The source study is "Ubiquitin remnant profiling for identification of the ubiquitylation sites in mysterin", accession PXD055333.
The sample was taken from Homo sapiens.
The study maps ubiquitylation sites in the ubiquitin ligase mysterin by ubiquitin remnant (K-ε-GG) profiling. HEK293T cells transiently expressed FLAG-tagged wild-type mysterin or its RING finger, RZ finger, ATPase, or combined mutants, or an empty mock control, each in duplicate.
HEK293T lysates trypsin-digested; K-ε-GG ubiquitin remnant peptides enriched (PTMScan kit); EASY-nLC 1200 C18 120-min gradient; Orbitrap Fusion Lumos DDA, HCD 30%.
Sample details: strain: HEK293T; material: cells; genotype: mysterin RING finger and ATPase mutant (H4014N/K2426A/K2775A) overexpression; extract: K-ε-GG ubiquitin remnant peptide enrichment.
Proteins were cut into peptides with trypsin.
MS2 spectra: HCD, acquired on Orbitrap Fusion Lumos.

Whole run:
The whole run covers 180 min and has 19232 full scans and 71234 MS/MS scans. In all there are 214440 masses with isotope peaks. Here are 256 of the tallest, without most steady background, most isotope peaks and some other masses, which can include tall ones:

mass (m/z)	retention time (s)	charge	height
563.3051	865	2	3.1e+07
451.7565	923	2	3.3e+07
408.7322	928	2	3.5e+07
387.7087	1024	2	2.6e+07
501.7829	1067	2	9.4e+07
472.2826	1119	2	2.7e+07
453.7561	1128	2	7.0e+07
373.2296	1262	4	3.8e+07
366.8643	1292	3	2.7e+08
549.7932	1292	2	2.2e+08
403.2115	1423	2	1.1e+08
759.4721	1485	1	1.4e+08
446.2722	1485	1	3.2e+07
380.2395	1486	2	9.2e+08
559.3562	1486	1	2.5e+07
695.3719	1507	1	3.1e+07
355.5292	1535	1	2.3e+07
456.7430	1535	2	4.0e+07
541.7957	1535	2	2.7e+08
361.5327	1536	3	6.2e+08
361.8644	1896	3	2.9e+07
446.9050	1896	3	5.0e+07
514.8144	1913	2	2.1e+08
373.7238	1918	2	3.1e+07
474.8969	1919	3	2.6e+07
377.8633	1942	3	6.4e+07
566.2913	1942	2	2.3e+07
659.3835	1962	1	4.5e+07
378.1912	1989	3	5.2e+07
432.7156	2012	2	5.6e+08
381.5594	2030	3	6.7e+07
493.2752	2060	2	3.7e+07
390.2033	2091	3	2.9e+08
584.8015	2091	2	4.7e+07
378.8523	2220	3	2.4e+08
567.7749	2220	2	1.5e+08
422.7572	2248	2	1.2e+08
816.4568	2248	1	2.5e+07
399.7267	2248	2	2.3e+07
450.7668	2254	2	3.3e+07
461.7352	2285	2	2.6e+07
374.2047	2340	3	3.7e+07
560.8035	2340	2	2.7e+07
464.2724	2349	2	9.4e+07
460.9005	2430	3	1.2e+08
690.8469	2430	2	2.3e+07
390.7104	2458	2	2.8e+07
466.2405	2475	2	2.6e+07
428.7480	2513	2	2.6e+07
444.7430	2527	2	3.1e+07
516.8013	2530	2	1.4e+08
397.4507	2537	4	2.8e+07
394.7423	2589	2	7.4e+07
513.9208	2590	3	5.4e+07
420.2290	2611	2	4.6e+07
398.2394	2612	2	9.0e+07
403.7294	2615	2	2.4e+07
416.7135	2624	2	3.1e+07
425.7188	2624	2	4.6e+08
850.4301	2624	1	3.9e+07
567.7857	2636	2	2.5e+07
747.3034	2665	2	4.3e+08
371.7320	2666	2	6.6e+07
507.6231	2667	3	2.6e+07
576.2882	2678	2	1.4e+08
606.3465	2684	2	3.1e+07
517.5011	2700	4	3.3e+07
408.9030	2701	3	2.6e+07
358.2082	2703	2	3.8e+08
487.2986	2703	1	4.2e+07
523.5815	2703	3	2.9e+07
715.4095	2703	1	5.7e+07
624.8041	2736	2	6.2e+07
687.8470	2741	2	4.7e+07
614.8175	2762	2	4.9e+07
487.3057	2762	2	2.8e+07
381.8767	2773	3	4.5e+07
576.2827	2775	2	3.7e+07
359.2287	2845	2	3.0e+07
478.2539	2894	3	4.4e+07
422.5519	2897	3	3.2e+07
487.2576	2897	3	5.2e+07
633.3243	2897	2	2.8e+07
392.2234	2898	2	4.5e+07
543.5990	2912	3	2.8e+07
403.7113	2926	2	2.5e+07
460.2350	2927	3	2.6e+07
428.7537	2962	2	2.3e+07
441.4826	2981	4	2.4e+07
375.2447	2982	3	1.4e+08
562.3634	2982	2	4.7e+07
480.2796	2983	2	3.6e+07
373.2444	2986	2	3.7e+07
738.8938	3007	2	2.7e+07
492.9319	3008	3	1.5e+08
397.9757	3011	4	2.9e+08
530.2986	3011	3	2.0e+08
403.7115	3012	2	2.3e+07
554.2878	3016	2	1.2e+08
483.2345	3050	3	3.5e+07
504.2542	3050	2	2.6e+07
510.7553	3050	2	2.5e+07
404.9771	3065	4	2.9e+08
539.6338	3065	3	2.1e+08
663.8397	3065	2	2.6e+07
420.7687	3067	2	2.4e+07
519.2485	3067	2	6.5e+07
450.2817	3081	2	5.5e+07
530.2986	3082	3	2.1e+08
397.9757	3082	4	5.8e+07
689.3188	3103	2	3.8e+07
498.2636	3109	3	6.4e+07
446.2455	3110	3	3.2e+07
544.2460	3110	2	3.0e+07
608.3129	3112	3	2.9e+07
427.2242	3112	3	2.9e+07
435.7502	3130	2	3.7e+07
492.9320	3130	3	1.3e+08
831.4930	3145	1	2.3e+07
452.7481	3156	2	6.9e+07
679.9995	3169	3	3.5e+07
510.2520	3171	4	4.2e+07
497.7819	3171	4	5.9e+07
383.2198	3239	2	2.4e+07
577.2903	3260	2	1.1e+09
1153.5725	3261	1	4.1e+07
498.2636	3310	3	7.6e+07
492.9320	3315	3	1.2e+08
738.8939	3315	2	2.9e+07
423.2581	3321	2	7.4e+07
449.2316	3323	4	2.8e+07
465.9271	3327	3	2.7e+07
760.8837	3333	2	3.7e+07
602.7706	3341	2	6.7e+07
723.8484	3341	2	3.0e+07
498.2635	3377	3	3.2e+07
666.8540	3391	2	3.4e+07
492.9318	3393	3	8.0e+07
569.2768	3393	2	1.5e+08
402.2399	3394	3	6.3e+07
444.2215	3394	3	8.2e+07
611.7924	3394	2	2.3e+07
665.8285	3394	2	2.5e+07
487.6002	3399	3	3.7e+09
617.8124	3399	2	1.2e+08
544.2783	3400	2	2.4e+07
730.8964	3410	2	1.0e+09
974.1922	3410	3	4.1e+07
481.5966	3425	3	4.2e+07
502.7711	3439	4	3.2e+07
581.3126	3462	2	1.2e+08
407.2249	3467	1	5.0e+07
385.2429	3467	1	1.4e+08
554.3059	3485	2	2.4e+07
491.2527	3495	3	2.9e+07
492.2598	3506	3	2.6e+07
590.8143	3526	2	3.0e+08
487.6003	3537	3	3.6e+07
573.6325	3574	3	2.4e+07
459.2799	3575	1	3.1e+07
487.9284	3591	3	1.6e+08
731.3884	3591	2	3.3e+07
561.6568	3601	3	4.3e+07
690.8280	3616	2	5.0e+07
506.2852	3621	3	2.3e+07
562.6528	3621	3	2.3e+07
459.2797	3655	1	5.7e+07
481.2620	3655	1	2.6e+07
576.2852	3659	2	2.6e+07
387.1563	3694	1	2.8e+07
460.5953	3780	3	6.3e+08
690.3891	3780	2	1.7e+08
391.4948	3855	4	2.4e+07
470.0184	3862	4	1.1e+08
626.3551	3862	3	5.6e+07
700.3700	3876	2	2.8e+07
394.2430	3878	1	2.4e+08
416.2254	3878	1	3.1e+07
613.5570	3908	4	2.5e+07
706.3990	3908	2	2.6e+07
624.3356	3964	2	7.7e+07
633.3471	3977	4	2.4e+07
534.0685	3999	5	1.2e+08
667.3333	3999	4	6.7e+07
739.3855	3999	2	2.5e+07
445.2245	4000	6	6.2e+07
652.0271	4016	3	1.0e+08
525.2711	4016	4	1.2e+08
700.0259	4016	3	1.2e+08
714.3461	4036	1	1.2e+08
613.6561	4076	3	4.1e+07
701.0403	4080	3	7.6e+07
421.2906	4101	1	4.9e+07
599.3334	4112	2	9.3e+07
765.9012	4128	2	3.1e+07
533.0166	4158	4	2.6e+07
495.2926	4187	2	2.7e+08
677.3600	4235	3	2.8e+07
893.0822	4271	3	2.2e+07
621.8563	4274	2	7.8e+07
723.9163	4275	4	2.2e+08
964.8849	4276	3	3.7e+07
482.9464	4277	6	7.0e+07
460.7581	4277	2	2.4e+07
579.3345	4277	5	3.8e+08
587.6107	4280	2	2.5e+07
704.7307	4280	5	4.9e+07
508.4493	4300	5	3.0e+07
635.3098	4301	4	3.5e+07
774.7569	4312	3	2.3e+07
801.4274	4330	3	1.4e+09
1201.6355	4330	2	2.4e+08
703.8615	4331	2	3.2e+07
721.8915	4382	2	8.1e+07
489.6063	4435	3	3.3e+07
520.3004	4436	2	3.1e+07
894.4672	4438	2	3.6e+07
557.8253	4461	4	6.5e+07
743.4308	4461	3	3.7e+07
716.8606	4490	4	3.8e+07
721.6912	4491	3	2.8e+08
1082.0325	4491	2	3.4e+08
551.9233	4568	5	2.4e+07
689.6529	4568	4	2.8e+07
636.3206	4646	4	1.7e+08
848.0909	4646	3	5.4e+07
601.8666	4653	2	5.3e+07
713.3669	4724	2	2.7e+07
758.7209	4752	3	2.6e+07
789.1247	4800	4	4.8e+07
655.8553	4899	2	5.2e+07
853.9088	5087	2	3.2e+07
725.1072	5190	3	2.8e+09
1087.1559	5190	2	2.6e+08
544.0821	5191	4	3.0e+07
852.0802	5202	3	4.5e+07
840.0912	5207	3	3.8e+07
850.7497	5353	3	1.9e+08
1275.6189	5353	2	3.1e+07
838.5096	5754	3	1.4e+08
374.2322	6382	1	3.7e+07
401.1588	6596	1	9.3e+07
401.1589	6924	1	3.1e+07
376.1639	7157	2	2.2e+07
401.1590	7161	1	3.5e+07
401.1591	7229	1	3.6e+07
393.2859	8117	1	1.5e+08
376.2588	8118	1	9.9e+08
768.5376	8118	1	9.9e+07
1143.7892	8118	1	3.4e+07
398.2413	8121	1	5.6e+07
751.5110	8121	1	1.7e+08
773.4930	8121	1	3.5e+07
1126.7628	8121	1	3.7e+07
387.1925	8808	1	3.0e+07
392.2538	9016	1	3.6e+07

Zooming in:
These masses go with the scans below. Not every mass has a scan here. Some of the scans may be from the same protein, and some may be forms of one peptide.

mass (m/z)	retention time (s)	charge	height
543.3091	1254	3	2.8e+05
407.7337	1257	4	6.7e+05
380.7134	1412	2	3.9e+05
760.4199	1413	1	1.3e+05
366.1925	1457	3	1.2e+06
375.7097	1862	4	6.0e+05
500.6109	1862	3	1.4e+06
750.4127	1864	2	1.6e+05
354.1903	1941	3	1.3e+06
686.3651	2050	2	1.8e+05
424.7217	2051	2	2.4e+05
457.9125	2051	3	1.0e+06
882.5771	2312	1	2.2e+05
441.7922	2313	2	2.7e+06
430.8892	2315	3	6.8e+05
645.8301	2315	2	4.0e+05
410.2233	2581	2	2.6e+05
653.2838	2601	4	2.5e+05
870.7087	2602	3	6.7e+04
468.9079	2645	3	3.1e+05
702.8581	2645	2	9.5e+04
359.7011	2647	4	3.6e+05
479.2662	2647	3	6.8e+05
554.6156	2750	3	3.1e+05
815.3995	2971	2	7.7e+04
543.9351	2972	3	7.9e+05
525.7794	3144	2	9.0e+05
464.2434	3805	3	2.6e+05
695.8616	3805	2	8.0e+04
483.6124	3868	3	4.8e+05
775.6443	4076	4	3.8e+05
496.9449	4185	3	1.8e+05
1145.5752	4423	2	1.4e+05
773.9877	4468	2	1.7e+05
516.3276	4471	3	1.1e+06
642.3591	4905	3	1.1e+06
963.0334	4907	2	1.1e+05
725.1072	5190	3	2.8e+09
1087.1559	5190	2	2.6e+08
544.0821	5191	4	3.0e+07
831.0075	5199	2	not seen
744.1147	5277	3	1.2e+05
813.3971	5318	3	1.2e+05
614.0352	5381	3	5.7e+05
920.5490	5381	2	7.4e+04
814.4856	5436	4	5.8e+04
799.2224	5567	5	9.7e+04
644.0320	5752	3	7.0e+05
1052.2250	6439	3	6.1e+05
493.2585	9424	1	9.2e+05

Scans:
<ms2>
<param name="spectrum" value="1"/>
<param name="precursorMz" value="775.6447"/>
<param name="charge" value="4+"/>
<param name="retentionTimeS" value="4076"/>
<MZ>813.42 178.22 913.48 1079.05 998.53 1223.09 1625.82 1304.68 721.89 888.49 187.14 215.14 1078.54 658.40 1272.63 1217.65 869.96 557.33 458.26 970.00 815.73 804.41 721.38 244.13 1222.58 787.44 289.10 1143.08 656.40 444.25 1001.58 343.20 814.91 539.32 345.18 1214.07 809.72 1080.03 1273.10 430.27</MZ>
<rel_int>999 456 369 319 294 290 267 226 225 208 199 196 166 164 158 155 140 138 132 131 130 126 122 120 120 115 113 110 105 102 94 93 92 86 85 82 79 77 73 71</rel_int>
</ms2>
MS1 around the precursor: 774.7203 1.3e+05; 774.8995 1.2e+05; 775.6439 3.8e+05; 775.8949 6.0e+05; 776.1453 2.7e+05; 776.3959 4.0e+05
Assignments: 658.40 [y4], 787.44 [y5 +E], 888.49 [y6 +T], 1001.58 [y7 +L], 1217.65 [y9 +SE], 1304.68 [y10 +S], 721.38 [y11 2+ +H], 1625.82 [y13 +PS], 813.42 [y13 2+], 869.96 [y14 2+ +I], 913.48 [y15 2+ +S], 970.00 [y16 2+ +L], 998.53 [y17 2+ +G], 1078.54 [y18 2+ +C(+57.02)], 1222.58 [y20 2+ +C(+57.02)Q], 215.14 [b2 +IT], 458.26 [b5 +SGV], 557.33 [b6 +V], 656.40 [b7 +V], 804.41 [y13-H2O 2+], 1214.07 [y20-NH3 2+], 539.32 [b6-H2O], 187.14 [a2], 430.27 [a5], 244.13 [int. SGV], 289.10 [int. C(+57.02)Q], 343.20 [int. SGVV], 345.18 [int. TSGV], 1079.05 [y18 2+ isotope], 1223.09 [y20 2+ isotope]
Proposed peptides:
1. ITSGVVVC(+57.02)QC(+57.02)GLSIPSHSSELTEQK(+114.04)LR (99%)

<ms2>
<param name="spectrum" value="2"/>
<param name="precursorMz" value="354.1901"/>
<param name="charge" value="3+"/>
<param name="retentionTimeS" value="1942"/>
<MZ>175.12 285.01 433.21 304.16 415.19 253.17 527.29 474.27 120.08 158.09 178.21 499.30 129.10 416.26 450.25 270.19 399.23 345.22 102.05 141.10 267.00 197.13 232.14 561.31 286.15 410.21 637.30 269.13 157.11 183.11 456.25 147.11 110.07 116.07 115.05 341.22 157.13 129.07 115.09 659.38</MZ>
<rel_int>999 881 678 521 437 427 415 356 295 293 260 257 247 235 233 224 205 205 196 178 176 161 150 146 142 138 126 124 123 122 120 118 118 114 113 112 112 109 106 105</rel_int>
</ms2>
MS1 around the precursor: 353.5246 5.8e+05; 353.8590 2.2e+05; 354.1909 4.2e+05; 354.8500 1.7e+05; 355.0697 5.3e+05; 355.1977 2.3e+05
Assignments: no ion series assigned
Proposed peptides: not identified

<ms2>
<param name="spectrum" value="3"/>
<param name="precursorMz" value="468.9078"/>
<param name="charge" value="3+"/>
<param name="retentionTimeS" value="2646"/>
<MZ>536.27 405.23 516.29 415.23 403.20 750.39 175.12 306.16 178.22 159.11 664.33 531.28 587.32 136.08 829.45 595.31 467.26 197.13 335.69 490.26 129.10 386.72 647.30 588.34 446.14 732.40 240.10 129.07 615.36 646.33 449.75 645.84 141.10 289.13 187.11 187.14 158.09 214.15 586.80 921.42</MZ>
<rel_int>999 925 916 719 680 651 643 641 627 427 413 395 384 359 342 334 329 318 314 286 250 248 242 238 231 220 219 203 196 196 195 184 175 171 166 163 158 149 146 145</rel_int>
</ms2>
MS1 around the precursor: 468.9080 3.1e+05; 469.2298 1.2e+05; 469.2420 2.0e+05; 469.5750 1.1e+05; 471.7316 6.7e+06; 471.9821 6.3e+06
Assignments: 175.12 [y1 +R], 306.16 [y2 +M], 405.23 [y3 +V], 536.27 [y4 +M], 664.33 [y5 +Q], 921.42 [y7 +EQ], 158.09 [y1-NH3], 289.13 [y2-NH3], 647.30 [y5-NH3], 467.26 [b3-NH3], 595.31 [b4-H2O], 214.15 [a2]
Proposed peptides:
1. QLK(+114.04)EQQMVMR (99%)

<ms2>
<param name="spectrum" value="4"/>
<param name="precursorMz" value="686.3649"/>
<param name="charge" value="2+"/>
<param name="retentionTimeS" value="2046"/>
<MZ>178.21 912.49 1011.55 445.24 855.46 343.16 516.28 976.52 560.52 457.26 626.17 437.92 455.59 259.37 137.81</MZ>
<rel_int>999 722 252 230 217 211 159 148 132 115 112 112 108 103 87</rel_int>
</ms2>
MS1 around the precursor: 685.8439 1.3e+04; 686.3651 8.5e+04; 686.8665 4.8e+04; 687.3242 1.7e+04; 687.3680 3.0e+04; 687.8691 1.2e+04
Assignments: 445.24 [y5], 516.28 [y6 +A], 855.46 [y8 +PK(+114.04)], 912.49 [y9 +G], 1011.55 [y10 +V], 343.16 [b4-H2O]
Proposed peptides:
1. TSATVGPK(+114.04)APSGGK (90%)

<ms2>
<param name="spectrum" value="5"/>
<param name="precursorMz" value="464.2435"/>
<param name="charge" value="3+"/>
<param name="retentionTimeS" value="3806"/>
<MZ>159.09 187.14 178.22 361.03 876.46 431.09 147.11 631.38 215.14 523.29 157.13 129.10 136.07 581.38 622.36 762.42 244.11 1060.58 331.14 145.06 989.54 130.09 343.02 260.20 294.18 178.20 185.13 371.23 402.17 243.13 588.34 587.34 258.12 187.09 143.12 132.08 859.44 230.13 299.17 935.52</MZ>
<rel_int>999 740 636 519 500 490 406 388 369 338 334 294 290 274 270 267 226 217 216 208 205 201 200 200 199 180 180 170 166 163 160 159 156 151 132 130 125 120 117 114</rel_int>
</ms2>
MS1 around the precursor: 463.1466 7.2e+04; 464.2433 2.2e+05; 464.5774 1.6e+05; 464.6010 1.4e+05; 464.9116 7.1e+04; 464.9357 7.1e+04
Assignments: 147.11 [y1 +K], 260.20 [y2 +L], 631.38 [y4 +K(+114.04)E], 762.42 [y5 +M], 876.46 [y6 +N], 989.54 [y7 +L], 1060.58 [y8 +A], 145.06 [b2 +SG], 331.14 [b3 +W], 402.17 [b4 +A], 129.10 [y1-H2O], 130.09 [y1-NH3], 371.23 [y3-H2O], 299.17 [int. ALN], 159.09 [imm(W)]
Proposed peptides:
1. SGWALNMK(+114.04)ELK (99%)

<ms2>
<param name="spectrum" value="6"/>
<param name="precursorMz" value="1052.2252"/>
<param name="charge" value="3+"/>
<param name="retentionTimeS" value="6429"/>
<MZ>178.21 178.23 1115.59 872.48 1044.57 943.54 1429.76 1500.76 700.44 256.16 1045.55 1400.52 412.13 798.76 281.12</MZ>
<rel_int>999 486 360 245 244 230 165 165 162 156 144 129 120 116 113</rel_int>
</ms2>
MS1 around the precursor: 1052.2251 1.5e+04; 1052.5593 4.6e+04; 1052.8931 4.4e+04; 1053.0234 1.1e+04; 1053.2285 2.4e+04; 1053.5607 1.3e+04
Assignments: 700.44 [y6], 872.48 [y8 +GD], 1044.57 [y10 +TA], 1115.59 [y11 +A], 1429.76 [y14 +NSL], 256.16 [b3 +AAI]
Proposed peptides:
1. AAIISAEGDSK(+114.04)AAELIANSLATAGDGLIELR (60%)

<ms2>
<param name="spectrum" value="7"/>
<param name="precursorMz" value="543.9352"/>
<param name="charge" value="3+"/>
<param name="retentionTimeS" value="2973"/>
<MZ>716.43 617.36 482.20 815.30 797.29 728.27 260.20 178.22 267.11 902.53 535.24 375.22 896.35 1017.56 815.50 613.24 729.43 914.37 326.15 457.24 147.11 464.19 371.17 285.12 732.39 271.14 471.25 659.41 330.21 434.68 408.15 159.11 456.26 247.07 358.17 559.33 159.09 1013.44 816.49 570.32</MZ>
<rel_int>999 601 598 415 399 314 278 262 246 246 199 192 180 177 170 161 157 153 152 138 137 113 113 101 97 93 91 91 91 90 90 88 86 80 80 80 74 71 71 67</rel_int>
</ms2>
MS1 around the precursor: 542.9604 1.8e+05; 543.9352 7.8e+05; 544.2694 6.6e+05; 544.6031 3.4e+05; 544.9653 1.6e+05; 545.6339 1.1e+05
Assignments: 147.11 [y1 +K], 260.20 [y2 +L], 375.22 [y3 +D], 617.36 [y4 +K(+114.04)], 716.43 [y5 +V], 815.50 [y6 +V], 902.53 [y7 +S], 1017.56 [y8 +D], 267.11 [b2 +HE], 482.20 [b4 +SQ], 613.24 [b5 +M], 728.27 [b6 +D], 815.30 [b7 +S], 408.15 [b7 2+], 914.37 [b8 +V], 1013.44 [b9 +V], 464.19 [b4-H2O], 797.29 [b7-H2O], 896.35 [b8-H2O], 247.07 [int. MD], 358.17 [int. K(+114.04)D], 457.24 [int. VK(+114.04)D], 471.25 [int. K(+114.04)DL], 570.32 [int. VK(+114.04)DL]
Proposed peptides:
1. HESQMDSVVK(+114.04)DLK (99%)

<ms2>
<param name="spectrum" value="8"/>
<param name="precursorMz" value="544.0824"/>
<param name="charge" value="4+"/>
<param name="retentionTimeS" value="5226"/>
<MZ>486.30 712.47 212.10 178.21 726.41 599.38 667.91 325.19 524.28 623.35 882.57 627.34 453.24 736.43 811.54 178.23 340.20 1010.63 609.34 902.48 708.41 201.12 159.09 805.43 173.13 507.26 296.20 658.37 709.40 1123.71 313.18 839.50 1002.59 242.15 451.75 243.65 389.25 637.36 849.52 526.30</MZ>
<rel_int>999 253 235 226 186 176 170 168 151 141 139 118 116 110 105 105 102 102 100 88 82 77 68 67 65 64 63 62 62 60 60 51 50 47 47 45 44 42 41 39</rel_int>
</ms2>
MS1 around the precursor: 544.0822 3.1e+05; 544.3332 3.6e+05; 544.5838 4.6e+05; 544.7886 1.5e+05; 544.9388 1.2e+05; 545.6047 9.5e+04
Assignments: 389.25 [y2 +K(+114.04)K], 486.30 [y3 +P], 243.65 [y3 2+], 599.38 [y4 +L], 712.47 [y5 +L], 811.54 [y6 +V], 882.57 [y7 +A], 1010.63 [y8 +Q], 1123.71 [y9 +I], 667.91 [y11 2+ +PN], 201.12 [b2 +VT], 627.34 [b7], 726.41 [b8 +V], 839.50 [b9 +L], 296.20 [b3-H2O], 609.34 [b7-H2O], 708.41 [b8-H2O], 173.13 [a2], 212.10 [int. PN], 242.15 [int. IQ], 313.18 [int. IAQ], 325.19 [int. LPN], 340.20 [int. PK(+114.04)], 453.24 [int. PNIQ], 524.28 [int. PNIQA], 623.35 [int. PNIQAV]
Proposed peptides:
1. VTIAQGGVLPNIQAVLLPK(+114.04)K (99%)

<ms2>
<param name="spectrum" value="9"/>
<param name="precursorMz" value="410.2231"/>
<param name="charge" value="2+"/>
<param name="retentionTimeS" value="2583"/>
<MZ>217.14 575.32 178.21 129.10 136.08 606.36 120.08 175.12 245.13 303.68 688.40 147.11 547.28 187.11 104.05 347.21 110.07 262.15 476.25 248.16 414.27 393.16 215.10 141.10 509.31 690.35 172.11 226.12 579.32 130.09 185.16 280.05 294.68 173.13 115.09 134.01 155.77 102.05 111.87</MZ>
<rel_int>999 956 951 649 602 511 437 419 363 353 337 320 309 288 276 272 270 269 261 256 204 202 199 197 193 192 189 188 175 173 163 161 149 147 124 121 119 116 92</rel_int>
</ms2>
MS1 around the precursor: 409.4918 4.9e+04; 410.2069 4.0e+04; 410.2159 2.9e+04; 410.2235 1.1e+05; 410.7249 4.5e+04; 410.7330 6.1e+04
Assignments: 175.12 [y1 +R], 347.21 [y3 +AT], 476.25 [y4 +E], 575.32 [y5 +V], 688.40 [y6 +L], 245.13 [b2 +ML], 217.14 [a2], 102.05 [imm(E)], 104.05 [imm(M)]
Proposed peptides:
1. MLVEATR (90%)

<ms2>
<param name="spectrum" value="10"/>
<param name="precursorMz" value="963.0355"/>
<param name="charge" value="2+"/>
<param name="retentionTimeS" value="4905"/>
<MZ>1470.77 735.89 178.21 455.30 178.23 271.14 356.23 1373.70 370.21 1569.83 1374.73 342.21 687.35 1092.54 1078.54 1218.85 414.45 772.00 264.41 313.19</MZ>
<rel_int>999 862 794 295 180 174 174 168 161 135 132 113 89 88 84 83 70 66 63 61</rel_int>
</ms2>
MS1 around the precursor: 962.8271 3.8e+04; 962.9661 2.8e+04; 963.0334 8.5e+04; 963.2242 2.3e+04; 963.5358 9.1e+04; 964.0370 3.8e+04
Assignments: 1092.54 [y9], 1373.70 [y12 +PAI], 687.35 [y12 2+], 1470.77 [y13 +P], 735.89 [y13 2+], 1569.83 [y14 +V], 356.23 [b2 +LK(+114.04)], 455.30 [b3 +V], 342.21 [int. K(+114.04)V]
Proposed peptides:
1. LK(+114.04)VPPAINQFTQALDR (90%)

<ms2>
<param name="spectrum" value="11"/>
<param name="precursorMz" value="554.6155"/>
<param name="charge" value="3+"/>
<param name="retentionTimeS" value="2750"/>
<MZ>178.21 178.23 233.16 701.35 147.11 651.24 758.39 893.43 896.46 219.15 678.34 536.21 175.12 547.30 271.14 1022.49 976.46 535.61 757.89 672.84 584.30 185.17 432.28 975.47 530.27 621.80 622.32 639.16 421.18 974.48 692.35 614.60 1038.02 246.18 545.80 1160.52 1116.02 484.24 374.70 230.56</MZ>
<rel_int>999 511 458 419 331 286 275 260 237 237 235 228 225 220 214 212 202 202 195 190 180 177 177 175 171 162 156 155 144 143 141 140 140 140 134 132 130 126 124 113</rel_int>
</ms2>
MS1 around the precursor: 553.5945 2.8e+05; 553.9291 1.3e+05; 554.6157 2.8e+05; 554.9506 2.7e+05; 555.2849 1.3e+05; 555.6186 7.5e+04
Assignments: 147.11 [y1 +K], 246.18 [y2 +V], 432.28 [y4 +SV], 547.30 [y5 +D], 678.34 [y6 +M], 893.43 [y8 +SQ], 1022.49 [y9 +E], 701.35 [y11 2+ +K(+114.04)H], 757.89 [y12 2+ +L], 484.24 [b7-NH3 2+], 233.16 [a2], 758.39 [y12 2+ isotope]
Proposed peptides:
1. FLK(+114.04)HESQMDSVVK (99%)

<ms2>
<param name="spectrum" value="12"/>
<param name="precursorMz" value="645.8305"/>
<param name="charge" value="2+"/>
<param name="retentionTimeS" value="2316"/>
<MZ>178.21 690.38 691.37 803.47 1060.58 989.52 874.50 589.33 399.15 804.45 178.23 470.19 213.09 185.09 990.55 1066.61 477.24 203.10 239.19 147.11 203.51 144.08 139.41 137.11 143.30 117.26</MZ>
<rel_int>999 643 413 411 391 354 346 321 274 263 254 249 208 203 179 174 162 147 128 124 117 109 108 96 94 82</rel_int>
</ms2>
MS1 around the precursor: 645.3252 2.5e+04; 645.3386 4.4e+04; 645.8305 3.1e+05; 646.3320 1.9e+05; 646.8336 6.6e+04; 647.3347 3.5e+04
Assignments: 147.11 [y1 +K], 589.33 [y4 +K(+114.04)EA], 690.38 [y5 +T], 803.47 [y6 +I], 874.50 [y7 +A], 989.52 [y8 +D], 1060.58 [y9 +A], 213.09 [b2-H2O], 399.15 [b4-H2O], 470.19 [b5-H2O], 203.10 [a2]
Proposed peptides:
1. ETADAITK(+114.04)EAK (95%)

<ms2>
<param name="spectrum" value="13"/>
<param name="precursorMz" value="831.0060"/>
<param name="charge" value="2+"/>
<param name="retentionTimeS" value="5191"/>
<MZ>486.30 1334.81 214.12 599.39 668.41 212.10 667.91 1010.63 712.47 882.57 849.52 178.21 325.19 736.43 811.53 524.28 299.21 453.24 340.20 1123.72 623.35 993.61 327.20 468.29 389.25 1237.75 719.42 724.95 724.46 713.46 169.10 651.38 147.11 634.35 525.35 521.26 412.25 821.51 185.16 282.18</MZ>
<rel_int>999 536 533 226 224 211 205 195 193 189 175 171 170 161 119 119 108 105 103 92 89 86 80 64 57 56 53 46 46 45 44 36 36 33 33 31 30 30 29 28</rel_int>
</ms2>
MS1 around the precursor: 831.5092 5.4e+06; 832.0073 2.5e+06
Relative to scan 8, this peptide measures about 512.30 Da lighter. The peaks in common include scan 8's y3, y4, y5, y6, y7, y8, y9 and y11 2+. Shifted by that mass: that scan's b9 to 327.20 (b4 here).
Assignments: 147.11 [y1 +K], 389.25 [y2 +K(+114.04)], 486.30 [y3 +P], 599.39 [y4 +L], 712.47 [y5 +L], 811.53 [y6 +V], 882.57 [y7 +A], 1010.63 [y8 +Q], 1123.72 [y9 +I], 1237.75 [y10 +N], 1334.81 [y11 +P], 667.91 [y11 2+], 724.46 [y12 2+ +L], 214.12 [b3 +GGV], 327.20 [b4 +L], 651.38 [b7 +PNI], 468.29 [y3-H2O], 993.61 [y8-NH3], 634.35 [b7-NH3], 299.21 [a4], 212.10 [int. PN], 325.19 [int. LPN], 340.20 [int. PK(+114.04)], 412.25 [int. IQAV], 453.24 [int. PNIQ], 524.28 [int. PNIQA], 668.41 [y11 2+ isotope], 724.95 [y12 2+ isotope]
Proposed peptides:
1. GGVLPNIQAVLLPK(+114.04)K (98%)

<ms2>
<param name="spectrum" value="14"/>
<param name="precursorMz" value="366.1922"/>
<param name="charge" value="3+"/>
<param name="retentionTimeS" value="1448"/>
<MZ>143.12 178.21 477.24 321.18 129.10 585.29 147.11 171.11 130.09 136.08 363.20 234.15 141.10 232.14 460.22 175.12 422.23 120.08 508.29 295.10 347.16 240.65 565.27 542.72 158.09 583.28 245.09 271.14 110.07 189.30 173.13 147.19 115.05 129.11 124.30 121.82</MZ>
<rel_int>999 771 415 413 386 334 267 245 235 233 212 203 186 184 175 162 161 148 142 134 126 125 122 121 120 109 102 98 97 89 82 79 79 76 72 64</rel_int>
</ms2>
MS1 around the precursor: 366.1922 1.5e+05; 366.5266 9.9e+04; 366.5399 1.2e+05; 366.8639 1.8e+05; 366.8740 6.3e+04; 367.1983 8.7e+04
Assignments: no ion series assigned
Proposed peptides: no peptide assigned

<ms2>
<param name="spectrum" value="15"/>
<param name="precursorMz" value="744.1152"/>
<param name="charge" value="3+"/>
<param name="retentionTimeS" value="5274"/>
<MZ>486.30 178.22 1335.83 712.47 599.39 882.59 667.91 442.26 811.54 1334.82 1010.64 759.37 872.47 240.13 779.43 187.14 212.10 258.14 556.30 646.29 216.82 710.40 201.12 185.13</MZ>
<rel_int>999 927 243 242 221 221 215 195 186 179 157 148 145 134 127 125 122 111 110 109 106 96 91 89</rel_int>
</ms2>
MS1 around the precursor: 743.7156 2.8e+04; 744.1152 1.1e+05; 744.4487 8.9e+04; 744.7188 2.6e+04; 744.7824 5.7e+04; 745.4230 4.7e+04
Against scan 8, the neutral mass is about 57.02 Da heavier. Recurring here: that scan's y3, y4, y5, y6, y8 and y11 2+. Moved by the same mass: scan 8's b2 to 258.14 (b3 here).
Assignments: 486.30 [y3 +PK(+114.04)K], 599.39 [y4 +L], 712.47 [y5 +L], 811.54 [y6 +V], 1010.64 [y8 +QA], 1334.82 [y11 +PNI], 667.91 [y11 2+], 258.14 [b3 +GVT], 442.26 [b5 +IA], 240.13 [b3-H2O], 185.13 [int. IA], 201.12 [int. VT], 212.10 [int. PN], 1335.83 [y11 isotope]
Proposed peptides:
1. GVTIAQGGVLPNIQAVLLPK(+114.04)K (90%)

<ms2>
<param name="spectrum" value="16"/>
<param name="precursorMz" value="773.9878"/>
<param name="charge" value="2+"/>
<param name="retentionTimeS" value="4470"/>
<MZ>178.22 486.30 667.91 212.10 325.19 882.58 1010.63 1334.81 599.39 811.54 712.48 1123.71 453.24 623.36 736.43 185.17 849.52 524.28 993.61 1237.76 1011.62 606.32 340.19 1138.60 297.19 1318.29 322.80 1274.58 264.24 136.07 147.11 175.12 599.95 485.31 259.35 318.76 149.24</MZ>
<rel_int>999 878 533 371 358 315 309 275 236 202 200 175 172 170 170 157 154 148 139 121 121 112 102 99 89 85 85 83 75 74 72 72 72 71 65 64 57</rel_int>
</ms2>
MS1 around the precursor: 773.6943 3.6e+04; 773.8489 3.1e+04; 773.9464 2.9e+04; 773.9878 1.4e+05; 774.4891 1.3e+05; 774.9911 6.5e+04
Compared with scan 13, this peptide measures about 114.04 Da lighter. The peaks in common include scan 13's y5, y6, y7, y8, y9, y10, y11 and y11 2+.
Assignments: 147.11 [y1 +K], 486.30 [y3 +PK(+114.04)], 599.39 [y4 +L], 712.48 [y5 +L], 811.54 [y6 +V], 882.58 [y7 +A], 1010.63 [y8 +Q], 1123.71 [y9 +I], 1237.76 [y10 +N], 1334.81 [y11 +P], 667.91 [y11 2+], 736.43 [b7], 993.61 [y8-NH3], 185.17 [a2], 212.10 [int. PN], 325.19 [int. LPN], 453.24 [int. PNIQ], 524.28 [int. PNIQA], 623.36 [int. PNIQAV]
Proposed peptides:
1. VLPNIQAVLLPK(+114.04)K (95%)

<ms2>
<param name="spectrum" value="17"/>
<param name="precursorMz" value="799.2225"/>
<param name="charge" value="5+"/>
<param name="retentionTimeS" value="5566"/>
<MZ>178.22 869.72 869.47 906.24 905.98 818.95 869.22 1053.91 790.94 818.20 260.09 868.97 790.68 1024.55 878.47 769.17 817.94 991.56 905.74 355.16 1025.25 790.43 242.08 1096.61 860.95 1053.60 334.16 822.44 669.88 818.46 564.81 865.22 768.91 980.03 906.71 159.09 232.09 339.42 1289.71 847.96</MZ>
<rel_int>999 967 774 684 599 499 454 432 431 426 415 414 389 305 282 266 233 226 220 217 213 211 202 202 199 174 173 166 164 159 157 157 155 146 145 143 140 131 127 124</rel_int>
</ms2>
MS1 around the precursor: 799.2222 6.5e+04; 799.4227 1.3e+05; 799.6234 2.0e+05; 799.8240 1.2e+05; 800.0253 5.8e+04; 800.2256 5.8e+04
Assignments: 878.47 [y8], 991.56 [y9 +L], 564.81 [y10 2+ +H], 669.88 [y12 2+ +PL], 847.96 [y15 2+ +LNE], 1024.55 [y26 3+], 260.09 [b3 +DGS], 242.08 [b3-H2O], 355.16 [b4-H2O], 232.09 [a3], 159.09 [imm(W)]
Proposed peptides:
1. DGSLFWQSPK(+114.04)RPPSPIKFDLNEPLHLSFLQNAAK (45%)
2. DGSLFWQSPKRPPSPIK(+114.04)FDLNEPLHLSFLQNAAK (15%)
Too few site-determining ions to place the modification firmly.

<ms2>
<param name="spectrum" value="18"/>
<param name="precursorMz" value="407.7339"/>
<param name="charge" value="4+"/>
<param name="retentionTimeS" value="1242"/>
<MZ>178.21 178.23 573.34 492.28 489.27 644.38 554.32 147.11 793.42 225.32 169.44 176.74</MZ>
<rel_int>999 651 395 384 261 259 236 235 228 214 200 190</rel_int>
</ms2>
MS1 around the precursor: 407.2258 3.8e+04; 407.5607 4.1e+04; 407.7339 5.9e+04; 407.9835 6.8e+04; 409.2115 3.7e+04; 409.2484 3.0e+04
Assignments: 147.11 [y1 +K], 573.34 [y6], 644.38 [y7 +A], 492.28 [y9 2+ +PK(+114.04)], 489.27 [b5]
Proposed peptides:
1. KTSATVGPK(+114.04)APSGGKK (85%)

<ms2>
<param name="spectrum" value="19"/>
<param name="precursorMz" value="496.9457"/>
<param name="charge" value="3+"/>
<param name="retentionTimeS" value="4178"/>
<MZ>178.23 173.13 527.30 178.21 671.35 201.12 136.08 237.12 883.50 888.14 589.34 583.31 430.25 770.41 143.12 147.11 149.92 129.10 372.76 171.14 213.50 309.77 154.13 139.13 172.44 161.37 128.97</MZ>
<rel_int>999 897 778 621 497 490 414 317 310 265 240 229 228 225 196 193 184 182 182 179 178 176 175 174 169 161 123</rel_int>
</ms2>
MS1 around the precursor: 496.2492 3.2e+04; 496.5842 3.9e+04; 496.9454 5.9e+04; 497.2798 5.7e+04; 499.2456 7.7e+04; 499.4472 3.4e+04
Assignments: 147.11 [y1 +K], 527.30 [y4 +PPW], 671.35 [y6 +GS], 770.41 [y7 +V], 883.50 [y8 +L], 201.12 [b2 +SL], 129.10 [y1-H2O], 173.13 [a2], 136.08 [imm(Y)]
Proposed peptides:
1. SLYK(+114.04)LVGSPPWK (99%)

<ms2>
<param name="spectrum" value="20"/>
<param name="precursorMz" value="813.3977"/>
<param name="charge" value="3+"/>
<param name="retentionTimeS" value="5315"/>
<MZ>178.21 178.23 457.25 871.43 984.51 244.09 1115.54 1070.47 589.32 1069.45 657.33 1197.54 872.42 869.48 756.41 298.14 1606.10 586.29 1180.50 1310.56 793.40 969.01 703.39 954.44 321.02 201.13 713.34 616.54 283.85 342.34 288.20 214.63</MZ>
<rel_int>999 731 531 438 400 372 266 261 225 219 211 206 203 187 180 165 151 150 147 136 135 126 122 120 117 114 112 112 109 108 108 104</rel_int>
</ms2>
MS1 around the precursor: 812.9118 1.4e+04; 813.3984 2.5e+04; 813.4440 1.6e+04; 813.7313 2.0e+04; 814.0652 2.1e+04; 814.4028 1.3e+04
Assignments: 457.25 [y4], 586.29 [y5 +E], 657.33 [y6 +A], 756.41 [y7 +V], 871.43 [y8 +D], 984.51 [y9 +I], 1115.54 [y10 +M], 244.09 [b2 +DQ], 298.14 [int. AEP]
Proposed peptides:
1. DQYANYVVQK(+114.04)MIDVAEPGQR (90%)

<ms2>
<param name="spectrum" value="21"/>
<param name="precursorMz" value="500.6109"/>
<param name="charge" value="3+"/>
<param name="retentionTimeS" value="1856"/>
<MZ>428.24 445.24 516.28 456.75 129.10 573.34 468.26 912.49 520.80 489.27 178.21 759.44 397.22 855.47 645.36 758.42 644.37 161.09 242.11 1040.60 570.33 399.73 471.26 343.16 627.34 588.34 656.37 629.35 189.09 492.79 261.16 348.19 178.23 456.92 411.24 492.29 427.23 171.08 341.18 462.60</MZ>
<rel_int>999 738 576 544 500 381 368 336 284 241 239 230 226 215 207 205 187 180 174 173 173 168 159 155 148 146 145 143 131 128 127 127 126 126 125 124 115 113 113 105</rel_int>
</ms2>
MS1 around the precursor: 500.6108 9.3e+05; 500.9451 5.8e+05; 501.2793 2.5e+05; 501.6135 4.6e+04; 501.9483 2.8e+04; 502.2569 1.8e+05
Against scan 4, the neutral mass is about 128.10 Da heavier. Recurring here: that scan's y5, y6, y8 and y9.
Assignments: 261.16 [y3 +GGK], 348.19 [y4 +S], 445.24 [y5 +P], 516.28 [y6 +A], 758.42 [y7 +K(+114.04)], 855.47 [y8 +P], 428.24 [y8 2+], 912.49 [y9 +G], 456.75 [y9 2+], 489.27 [b5], 588.34 [b6 +V], 645.36 [b7 +G], 129.10 [y1-H2O], 471.26 [b5-H2O], 570.33 [b6-H2O], 627.34 [b7-H2O], 161.09 [int. TS-CO], 171.08 [int. TS-H2O], 189.09 [int. TS], 242.11 [int. PSG], 397.22 [int. GPK(+114.04)], 411.24 [int. PK(+114.04)A], 468.26 [int. GPK(+114.04)A]
Proposed peptides:
1. KTSATVGPK(+114.04)APSGGK (99%)

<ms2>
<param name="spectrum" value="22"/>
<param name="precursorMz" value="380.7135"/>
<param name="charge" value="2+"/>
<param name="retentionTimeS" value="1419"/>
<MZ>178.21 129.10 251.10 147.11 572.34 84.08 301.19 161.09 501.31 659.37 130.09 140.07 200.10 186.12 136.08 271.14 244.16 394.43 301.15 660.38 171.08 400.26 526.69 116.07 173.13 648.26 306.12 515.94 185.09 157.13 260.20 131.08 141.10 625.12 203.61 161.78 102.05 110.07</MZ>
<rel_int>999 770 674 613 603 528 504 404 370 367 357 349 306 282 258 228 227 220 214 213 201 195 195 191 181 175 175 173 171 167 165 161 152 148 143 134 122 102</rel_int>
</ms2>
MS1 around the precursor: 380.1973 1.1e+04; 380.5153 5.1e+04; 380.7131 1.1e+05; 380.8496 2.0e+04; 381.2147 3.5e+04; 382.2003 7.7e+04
Compared with scan 4, this peptide measures about 611.30 Da lighter. Moved by the same mass: that scan's y8 to 244.16 (y2 here), y9 to 301.19 (y3 here), y10 to 400.26 (y4 here).
Assignments: 147.11 [y1 +K], 244.16 [y2 +P], 301.19 [y3 +G], 400.26 [y4 +V], 501.31 [y5 +T], 572.34 [y6 +A], 659.37 [y7 +S], 129.10 [y1-H2O], 130.09 [y1-NH3], 171.08 [b2-H2O], 161.09 [a2], 84.08 [imm(K-NH3)]
Proposed peptides:
1. TSATVGPK (99%)

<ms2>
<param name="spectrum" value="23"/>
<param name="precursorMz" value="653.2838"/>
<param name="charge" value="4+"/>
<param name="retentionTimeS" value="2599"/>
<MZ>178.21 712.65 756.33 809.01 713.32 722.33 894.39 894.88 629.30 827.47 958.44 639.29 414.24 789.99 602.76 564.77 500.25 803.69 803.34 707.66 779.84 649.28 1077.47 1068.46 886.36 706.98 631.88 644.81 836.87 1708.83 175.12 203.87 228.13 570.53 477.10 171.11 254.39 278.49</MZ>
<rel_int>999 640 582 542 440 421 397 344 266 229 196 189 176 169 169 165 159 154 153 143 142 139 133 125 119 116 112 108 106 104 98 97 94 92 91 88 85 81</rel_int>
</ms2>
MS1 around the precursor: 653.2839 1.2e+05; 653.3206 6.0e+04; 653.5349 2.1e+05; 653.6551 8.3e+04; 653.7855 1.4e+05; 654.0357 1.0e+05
Assignments: 175.12 [y1 +R], 500.25 [y10 2+], 564.77 [y11 2+ +E], 629.30 [y12 2+ +E], 722.33 [y14 2+ +GE], 779.84 [y15 2+ +D], 836.87 [y16 2+ +N], 639.29 [y18 3+ +KD], 1068.46 [y20 2+ +GY], 712.65 [y20 3+], 756.33 [y21 3+ +M], 789.99 [y22 3+ +T], 809.01 [y23 3+ +G], 713.32 [y14-H2O 2+]
Proposed peptides:
1. GGAGTMGYKDNDGEEEEREGGAAGPR (90%)

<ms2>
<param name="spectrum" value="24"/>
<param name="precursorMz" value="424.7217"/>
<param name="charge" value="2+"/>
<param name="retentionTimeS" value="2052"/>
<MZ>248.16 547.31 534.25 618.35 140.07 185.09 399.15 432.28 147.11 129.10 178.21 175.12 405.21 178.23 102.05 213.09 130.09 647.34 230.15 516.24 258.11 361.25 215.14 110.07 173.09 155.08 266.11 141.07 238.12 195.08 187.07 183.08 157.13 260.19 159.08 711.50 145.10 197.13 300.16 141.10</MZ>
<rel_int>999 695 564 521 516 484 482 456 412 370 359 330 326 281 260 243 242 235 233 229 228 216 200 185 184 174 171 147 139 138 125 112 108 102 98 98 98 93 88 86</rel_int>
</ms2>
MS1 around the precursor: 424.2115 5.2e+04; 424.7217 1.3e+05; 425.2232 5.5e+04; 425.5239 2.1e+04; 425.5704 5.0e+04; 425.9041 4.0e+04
Against scan 12, this peptide measures about 442.22 Da lighter. Shared peaks include scan 12's y1. Shifted by that mass: scan 12's y5 to 248.16 (y2 here), y6 to 361.25 (y3 here), y7 to 432.28 (y4 here), y8 to 547.31 (y5 here), y9 to 618.35 (y6 here).
Assignments: 147.11 [y1 +K], 248.16 [y2 +T], 361.25 [y3 +I], 432.28 [y4 +A], 547.31 [y5 +D], 618.35 [y6 +A], 129.10 [y1-H2O], 130.09 [y1-NH3], 230.15 [y2-H2O], 213.09 [b2-H2O], 399.15 [b4-H2O], 102.05 [a1], 145.10 [int. TA-CO], 155.08 [int. TA-H2O], 159.08 [int. AD-CO], 173.09 [int. TA], 187.07 [int. AD], 197.13 [int. IT-H2O], 215.14 [int. IT], 258.11 [int. ADA], 300.16 [int. DAI]
Proposed peptides:
1. ETADAITK (99%)

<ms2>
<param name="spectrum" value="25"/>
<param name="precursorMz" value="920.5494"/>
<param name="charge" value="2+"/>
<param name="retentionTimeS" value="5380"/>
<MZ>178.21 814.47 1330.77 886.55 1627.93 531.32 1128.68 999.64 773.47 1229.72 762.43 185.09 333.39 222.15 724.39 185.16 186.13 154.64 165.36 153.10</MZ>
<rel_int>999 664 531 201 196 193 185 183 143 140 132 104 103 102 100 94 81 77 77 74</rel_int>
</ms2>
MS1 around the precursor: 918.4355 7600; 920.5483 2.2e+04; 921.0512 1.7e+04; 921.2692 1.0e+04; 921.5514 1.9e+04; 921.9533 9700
Assignments: 531.32 [y5], 773.47 [y6 +K(+114.04)], 886.55 [y7 +L], 999.64 [y8 +I], 1128.68 [y9 +E], 1229.72 [y10 +T], 1330.77 [y11 +T], 1627.93 [y14 +PSI], 814.47 [y14 2+], 185.16 [a2], 185.09 [int. PS]
Proposed peptides:
1. VLPSITTEILK(+114.04)SVVAR (99%)

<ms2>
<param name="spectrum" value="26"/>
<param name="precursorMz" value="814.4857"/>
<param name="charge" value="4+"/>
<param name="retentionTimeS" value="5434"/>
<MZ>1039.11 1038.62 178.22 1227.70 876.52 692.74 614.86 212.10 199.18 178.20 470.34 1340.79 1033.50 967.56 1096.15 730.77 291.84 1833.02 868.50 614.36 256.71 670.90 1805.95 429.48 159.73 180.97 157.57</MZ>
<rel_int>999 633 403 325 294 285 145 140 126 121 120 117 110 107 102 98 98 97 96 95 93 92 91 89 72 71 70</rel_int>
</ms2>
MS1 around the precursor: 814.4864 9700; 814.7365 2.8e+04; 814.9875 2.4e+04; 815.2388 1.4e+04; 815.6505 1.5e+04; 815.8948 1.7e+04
Assignments: 1227.70 [y11], 614.36 [y11 2+], 1340.79 [y12 +L], 670.90 [y12 2+], 876.52 [y16 2+], 1038.62 [y19 2+ +PNI], 692.74 [y19 3+], 967.56 [b11], 199.18 [a2], 212.10 [int. PN], 614.86 [y11 2+ isotope], 1039.11 [y19 2+ isotope]
Proposed peptides:
1. LLGGVTIAQGGVLPNIQAVLLPKK(+114.04)TSATVGPK (30%)
2. LLGGVTIAQGGVLPNIQAVLLPK(+114.04)KTSATVGPK (25%)
3. LLGGVTIAQGGVLPNIQAVLLPKKTSATVGPK(+114.04) (5%)
Too few site-determining ions to place the modification firmly.

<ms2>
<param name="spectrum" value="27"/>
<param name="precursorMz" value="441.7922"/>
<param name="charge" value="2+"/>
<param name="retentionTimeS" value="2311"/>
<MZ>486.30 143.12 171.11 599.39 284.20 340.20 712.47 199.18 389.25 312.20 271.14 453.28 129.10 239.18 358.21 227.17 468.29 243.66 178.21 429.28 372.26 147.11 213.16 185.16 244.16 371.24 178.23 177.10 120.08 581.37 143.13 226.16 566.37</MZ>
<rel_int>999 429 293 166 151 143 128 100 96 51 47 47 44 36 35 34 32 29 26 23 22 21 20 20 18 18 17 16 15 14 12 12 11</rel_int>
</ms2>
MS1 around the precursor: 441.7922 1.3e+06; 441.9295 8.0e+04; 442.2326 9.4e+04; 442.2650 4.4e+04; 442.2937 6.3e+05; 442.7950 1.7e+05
Against scan 16, the neutral mass is about 664.39 Da lighter. The peaks in common include scan 16's y1, y3, y4 and y5.
Assignments: 147.11 [y1 +K], 389.25 [y2 +K(+114.04)], 486.30 [y3 +P], 599.39 [y4 +L], 712.47 [y5 +L], 171.11 [b2 +AV], 284.20 [b3 +L], 129.10 [y1-H2O], 371.24 [y2-H2O], 468.29 [y3-H2O], 581.37 [y4-H2O], 143.12 [a2], 185.16 [int. VL-CO], 199.18 [int. LL-CO], 213.16 [int. VL], 227.17 [int. LL], 312.20 [int. PK(+114.04)-CO], 340.20 [int. PK(+114.04)], 453.28 [int. LPK(+114.04)]
Proposed peptides:
1. AVLLPK(+114.04)K (99%)

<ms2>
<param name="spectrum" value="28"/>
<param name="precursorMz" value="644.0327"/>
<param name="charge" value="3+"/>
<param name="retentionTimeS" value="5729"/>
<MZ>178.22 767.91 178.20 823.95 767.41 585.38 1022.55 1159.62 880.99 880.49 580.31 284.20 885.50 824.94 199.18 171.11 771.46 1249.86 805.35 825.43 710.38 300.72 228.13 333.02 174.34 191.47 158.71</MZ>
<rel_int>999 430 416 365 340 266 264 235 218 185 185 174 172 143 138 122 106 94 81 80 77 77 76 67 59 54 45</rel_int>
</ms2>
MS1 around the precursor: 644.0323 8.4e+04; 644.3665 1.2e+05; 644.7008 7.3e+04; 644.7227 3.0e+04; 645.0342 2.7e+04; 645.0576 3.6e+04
Assignments: 585.38 [y5], 771.46 [y6 +W], 885.50 [y7 +N], 1022.55 [y8 +H], 710.38 [y11 2+ +FIH], 767.41 [y12 2+ +N], 823.95 [y13 2+ +I], 880.49 [y14 2+ +L], 171.11 [b2 +GL], 284.20 [b3 +L], 1159.62 [b10], 580.31 [b10 2+], 228.13 [int. IN], 767.91 [y12 2+ isotope], 880.99 [y14 2+ isotope]
Proposed peptides:
1. GLLINFIHHNWPSLLR (99%)

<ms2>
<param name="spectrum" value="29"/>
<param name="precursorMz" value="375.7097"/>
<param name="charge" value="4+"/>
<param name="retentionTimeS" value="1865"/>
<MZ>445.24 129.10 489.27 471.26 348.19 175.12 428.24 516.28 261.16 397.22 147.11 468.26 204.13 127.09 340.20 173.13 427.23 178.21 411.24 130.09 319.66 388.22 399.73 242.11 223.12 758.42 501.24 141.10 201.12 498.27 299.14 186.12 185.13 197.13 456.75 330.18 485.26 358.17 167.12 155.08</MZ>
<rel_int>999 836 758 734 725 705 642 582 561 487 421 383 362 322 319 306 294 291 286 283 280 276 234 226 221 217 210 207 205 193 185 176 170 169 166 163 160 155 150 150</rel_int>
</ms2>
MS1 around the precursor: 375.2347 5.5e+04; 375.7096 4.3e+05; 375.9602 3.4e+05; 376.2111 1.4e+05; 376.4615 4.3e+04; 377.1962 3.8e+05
Same neutral mass as scan 21, at another charge and at about the same time. Recurring here: scan 21's b5, y3, y4, y5, y6, y7, y8 2+ and y9 2+.
Assignments: 147.11 [y1 +K], 204.13 [y2 +G], 261.16 [y3 +G], 348.19 [y4 +S], 445.24 [y5 +P], 223.12 [y5 2+], 516.28 [y6 +A], 758.42 [y7 +K(+114.04)], 428.24 [y8 2+ +P], 456.75 [y9 2+ +G], 388.22 [b4], 489.27 [b5 +T], 129.10 [y1-H2O], 130.09 [y1-NH3], 186.12 [y2-H2O], 330.18 [y4-H2O], 427.23 [y5-H2O], 498.27 [y6-H2O], 471.26 [b5-H2O], 127.09 [int. GP-CO], 155.08 [int. GP], 173.13 [int. TV-CO], 201.12 [int. TV], 242.11 [int. PSG], 299.14 [int. PSGG], 340.20 [int. PK(+114.04)], 397.22 [int. GPK(+114.04)], 411.24 [int. PK(+114.04)A], 468.26 [int. GPK(+114.04)A]
Proposed peptides:
1. KTSATVGPK(+114.04)APSGGK (99%)

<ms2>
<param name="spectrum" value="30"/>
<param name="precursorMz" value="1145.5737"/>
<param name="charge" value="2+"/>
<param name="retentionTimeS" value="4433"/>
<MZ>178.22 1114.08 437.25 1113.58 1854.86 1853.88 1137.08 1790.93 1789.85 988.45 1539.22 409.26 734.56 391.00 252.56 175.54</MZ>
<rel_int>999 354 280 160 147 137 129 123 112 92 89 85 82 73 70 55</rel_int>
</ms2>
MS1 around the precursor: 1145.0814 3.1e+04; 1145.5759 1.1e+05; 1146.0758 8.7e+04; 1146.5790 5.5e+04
Assignments: no ion series assigned
Proposed peptides: no reliable match

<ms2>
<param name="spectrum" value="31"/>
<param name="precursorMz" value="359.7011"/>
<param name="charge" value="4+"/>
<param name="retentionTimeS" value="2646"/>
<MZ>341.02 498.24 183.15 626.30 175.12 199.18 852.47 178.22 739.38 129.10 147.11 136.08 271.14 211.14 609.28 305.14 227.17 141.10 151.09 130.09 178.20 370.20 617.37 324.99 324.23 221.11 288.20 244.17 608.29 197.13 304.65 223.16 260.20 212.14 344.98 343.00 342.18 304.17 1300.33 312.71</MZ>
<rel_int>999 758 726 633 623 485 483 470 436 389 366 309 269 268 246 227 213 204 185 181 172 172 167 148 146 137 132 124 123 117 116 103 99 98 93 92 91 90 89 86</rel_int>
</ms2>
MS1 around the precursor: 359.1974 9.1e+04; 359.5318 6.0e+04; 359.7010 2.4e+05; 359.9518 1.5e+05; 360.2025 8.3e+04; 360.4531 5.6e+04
Assignments: 175.12 [y1 +R], 221.11 [y3 2+ +HE], 498.24 [y4 +G], 626.30 [y5 +Q], 739.38 [y6 +L], 370.20 [y6 2+], 852.47 [y7 +L], 608.29 [y5-H2O], 609.28 [y5-NH3], 304.65 [y5-H2O 2+], 305.14 [y5-NH3 2+], 324.23 [int. PIL]
Proposed peptides:
1. MK(+114.04)PILLQGHER (99%)

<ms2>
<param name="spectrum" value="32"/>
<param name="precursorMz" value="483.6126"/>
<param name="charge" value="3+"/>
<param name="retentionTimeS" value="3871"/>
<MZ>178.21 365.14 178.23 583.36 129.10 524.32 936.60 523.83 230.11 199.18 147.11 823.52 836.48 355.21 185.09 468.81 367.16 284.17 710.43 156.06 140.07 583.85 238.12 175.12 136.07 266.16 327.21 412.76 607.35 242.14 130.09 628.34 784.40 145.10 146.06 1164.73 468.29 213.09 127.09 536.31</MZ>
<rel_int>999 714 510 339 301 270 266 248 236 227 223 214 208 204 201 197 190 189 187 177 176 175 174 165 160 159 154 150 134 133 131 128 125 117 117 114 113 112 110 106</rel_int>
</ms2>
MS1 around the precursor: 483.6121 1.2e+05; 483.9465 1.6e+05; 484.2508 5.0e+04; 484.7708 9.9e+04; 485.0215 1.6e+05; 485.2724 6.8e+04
Assignments: 147.11 [y1 +K], 284.17 [y2 +H], 355.21 [y3 +A], 468.29 [y4 +L], 710.43 [y5 +K(+114.04)], 823.52 [y6 +L], 936.60 [y7 +L], 468.81 [y7 2+], 583.36 [y9 2+ +TQ], 213.09 [b2 +(-17.03)-QT], 129.10 [y1-H2O], 130.09 [y1-NH3], 266.16 [y2-H2O], 524.32 [y8-NH3 2+], 367.16 [b4-H2O], 185.09 [a2]
Proposed peptides:
1. (-17.03)-QTATQLLK(+114.04)LAHK (99%)

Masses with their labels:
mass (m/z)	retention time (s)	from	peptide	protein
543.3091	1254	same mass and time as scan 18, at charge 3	KTSATVGPK(+114.04)APSGGKK	H2AX
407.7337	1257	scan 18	KTSATVGPK(+114.04)APSGGKK	H2AX
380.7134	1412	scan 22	TSATVGPK	H2AX
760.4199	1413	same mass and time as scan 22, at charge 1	TSATVGPK	H2AX
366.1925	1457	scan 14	unknown	-
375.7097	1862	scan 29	KTSATVGPK(+114.04)APSGGK	H2AX
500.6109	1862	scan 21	KTSATVGPK(+114.04)APSGGK	H2AX
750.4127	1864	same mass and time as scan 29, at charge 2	KTSATVGPK(+114.04)APSGGK	H2AX
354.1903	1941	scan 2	unknown	-
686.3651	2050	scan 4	TSATVGPK(+114.04)APSGGK	H2AX
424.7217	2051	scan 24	ETADAITK	REEP5
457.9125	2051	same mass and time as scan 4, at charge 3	TSATVGPK(+114.04)APSGGK	H2AX
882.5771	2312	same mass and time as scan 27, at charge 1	AVLLPK(+114.04)K	H2AX (or a close relative)
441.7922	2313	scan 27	AVLLPK(+114.04)K	H2AX (or a close relative)
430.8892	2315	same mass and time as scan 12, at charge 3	ETADAITK(+114.04)EAK	REEP5
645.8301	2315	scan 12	ETADAITK(+114.04)EAK	REEP5
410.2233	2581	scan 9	MLVEATR	TERF2IP
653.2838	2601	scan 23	GGAGTMGYKDNDGEEEEREGGAAGPR	LIAT1
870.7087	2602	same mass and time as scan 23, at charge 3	GGAGTMGYKDNDGEEEEREGGAAGPR	LIAT1
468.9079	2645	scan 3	QLK(+114.04)EQQMVMR	SEC61A1 (or a close relative)
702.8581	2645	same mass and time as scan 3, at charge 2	QLK(+114.04)EQQMVMR	SEC61A1 (or a close relative)
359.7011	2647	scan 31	MK(+114.04)PILLQGHER	EIF3I
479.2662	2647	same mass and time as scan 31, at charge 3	MK(+114.04)PILLQGHER	EIF3I
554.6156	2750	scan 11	FLK(+114.04)HESQMDSVVK	REEP5
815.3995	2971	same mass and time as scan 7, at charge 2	HESQMDSVVK(+114.04)DLK	REEP5
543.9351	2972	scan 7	HESQMDSVVK(+114.04)DLK	REEP5
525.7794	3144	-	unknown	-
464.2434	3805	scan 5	SGWALNMK(+114.04)ELK	CSK
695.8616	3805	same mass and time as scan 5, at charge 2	SGWALNMK(+114.04)ELK	CSK
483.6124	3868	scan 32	(-17.03)-QTATQLLK(+114.04)LAHK	RPL7A
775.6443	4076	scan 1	ITSGVVVC(+57.02)QC(+57.02)GLSIPSHSSELTEQK(+114.04)LR	RPAIN
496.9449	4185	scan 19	SLYK(+114.04)LVGSPPWK	RPAIN
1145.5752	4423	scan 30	unknown	-
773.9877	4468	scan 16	VLPNIQAVLLPK(+114.04)K	H2AX (or a close relative)
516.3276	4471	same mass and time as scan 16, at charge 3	VLPNIQAVLLPK(+114.04)K	H2AX (or a close relative)
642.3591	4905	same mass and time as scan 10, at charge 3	LK(+114.04)VPPAINQFTQALDR	RPL7A
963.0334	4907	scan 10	LK(+114.04)VPPAINQFTQALDR	RPL7A
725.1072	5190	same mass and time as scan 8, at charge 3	VTIAQGGVLPNIQAVLLPK(+114.04)K	H2AX (or a close relative)
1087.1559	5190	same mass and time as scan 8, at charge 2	VTIAQGGVLPNIQAVLLPK(+114.04)K	H2AX (or a close relative)
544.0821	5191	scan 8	VTIAQGGVLPNIQAVLLPK(+114.04)K	H2AX (or a close relative)
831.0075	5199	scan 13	GGVLPNIQAVLLPK(+114.04)K	H2AX (or a close relative)
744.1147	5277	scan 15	GVTIAQGGVLPNIQAVLLPK(+114.04)K	H2AX (or a close relative)
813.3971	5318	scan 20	DQYANYVVQK(+114.04)MIDVAEPGQR	PUM1
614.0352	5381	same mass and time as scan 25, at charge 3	VLPSITTEILK(+114.04)SVVAR	PHB1
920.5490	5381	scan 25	VLPSITTEILK(+114.04)SVVAR	PHB1
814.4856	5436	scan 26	LLGGVTIAQGGVLPNIQAVLLPKK(+114.04)TSATVGPK (only a guess)	H2AX, if the peptide is right
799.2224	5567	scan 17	DGSLFWQSPK(+114.04)RPPSPIKFDLNEPLHLSFLQNAAK (only a guess)	UBA6, if the peptide is right
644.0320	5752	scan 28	GLLINFIHHNWPSLLR	TOP2A
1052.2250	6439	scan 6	AAIISAEGDSK(+114.04)AAELIANSLATAGDGLIELR (uncertain)	PHB1, if the peptide is right
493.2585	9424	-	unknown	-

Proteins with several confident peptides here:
- Scans 1 and 19: 2 peptides of RPA-interacting protein (RPAIN, Q86UA6). These scans cover residues 11-22 and 147-173 of its 219 residues.
- Scans 4, 8, 13, 15, 16, 18, 21, 22, 27 and 29: 9 peptides of Histone H2AX (H2AX, P16104). These scans cover residues 100-135 of its 143 residues. 5 of the peptides could also come from a close relative. Scan 26 may belong here too.
- Scans 7, 11, 12 and 24: 4 peptides of Receptor expression-enhancing protein 5 (REEP5, Q00765). These scans cover residues 145-160 and 165-175 of its 189 residues.
- Scans 10 and 32: 2 peptides of Large ribosomal subunit protein eL8 (RPL7A, P62424). These scans cover residues 74-101 of its 266 residues.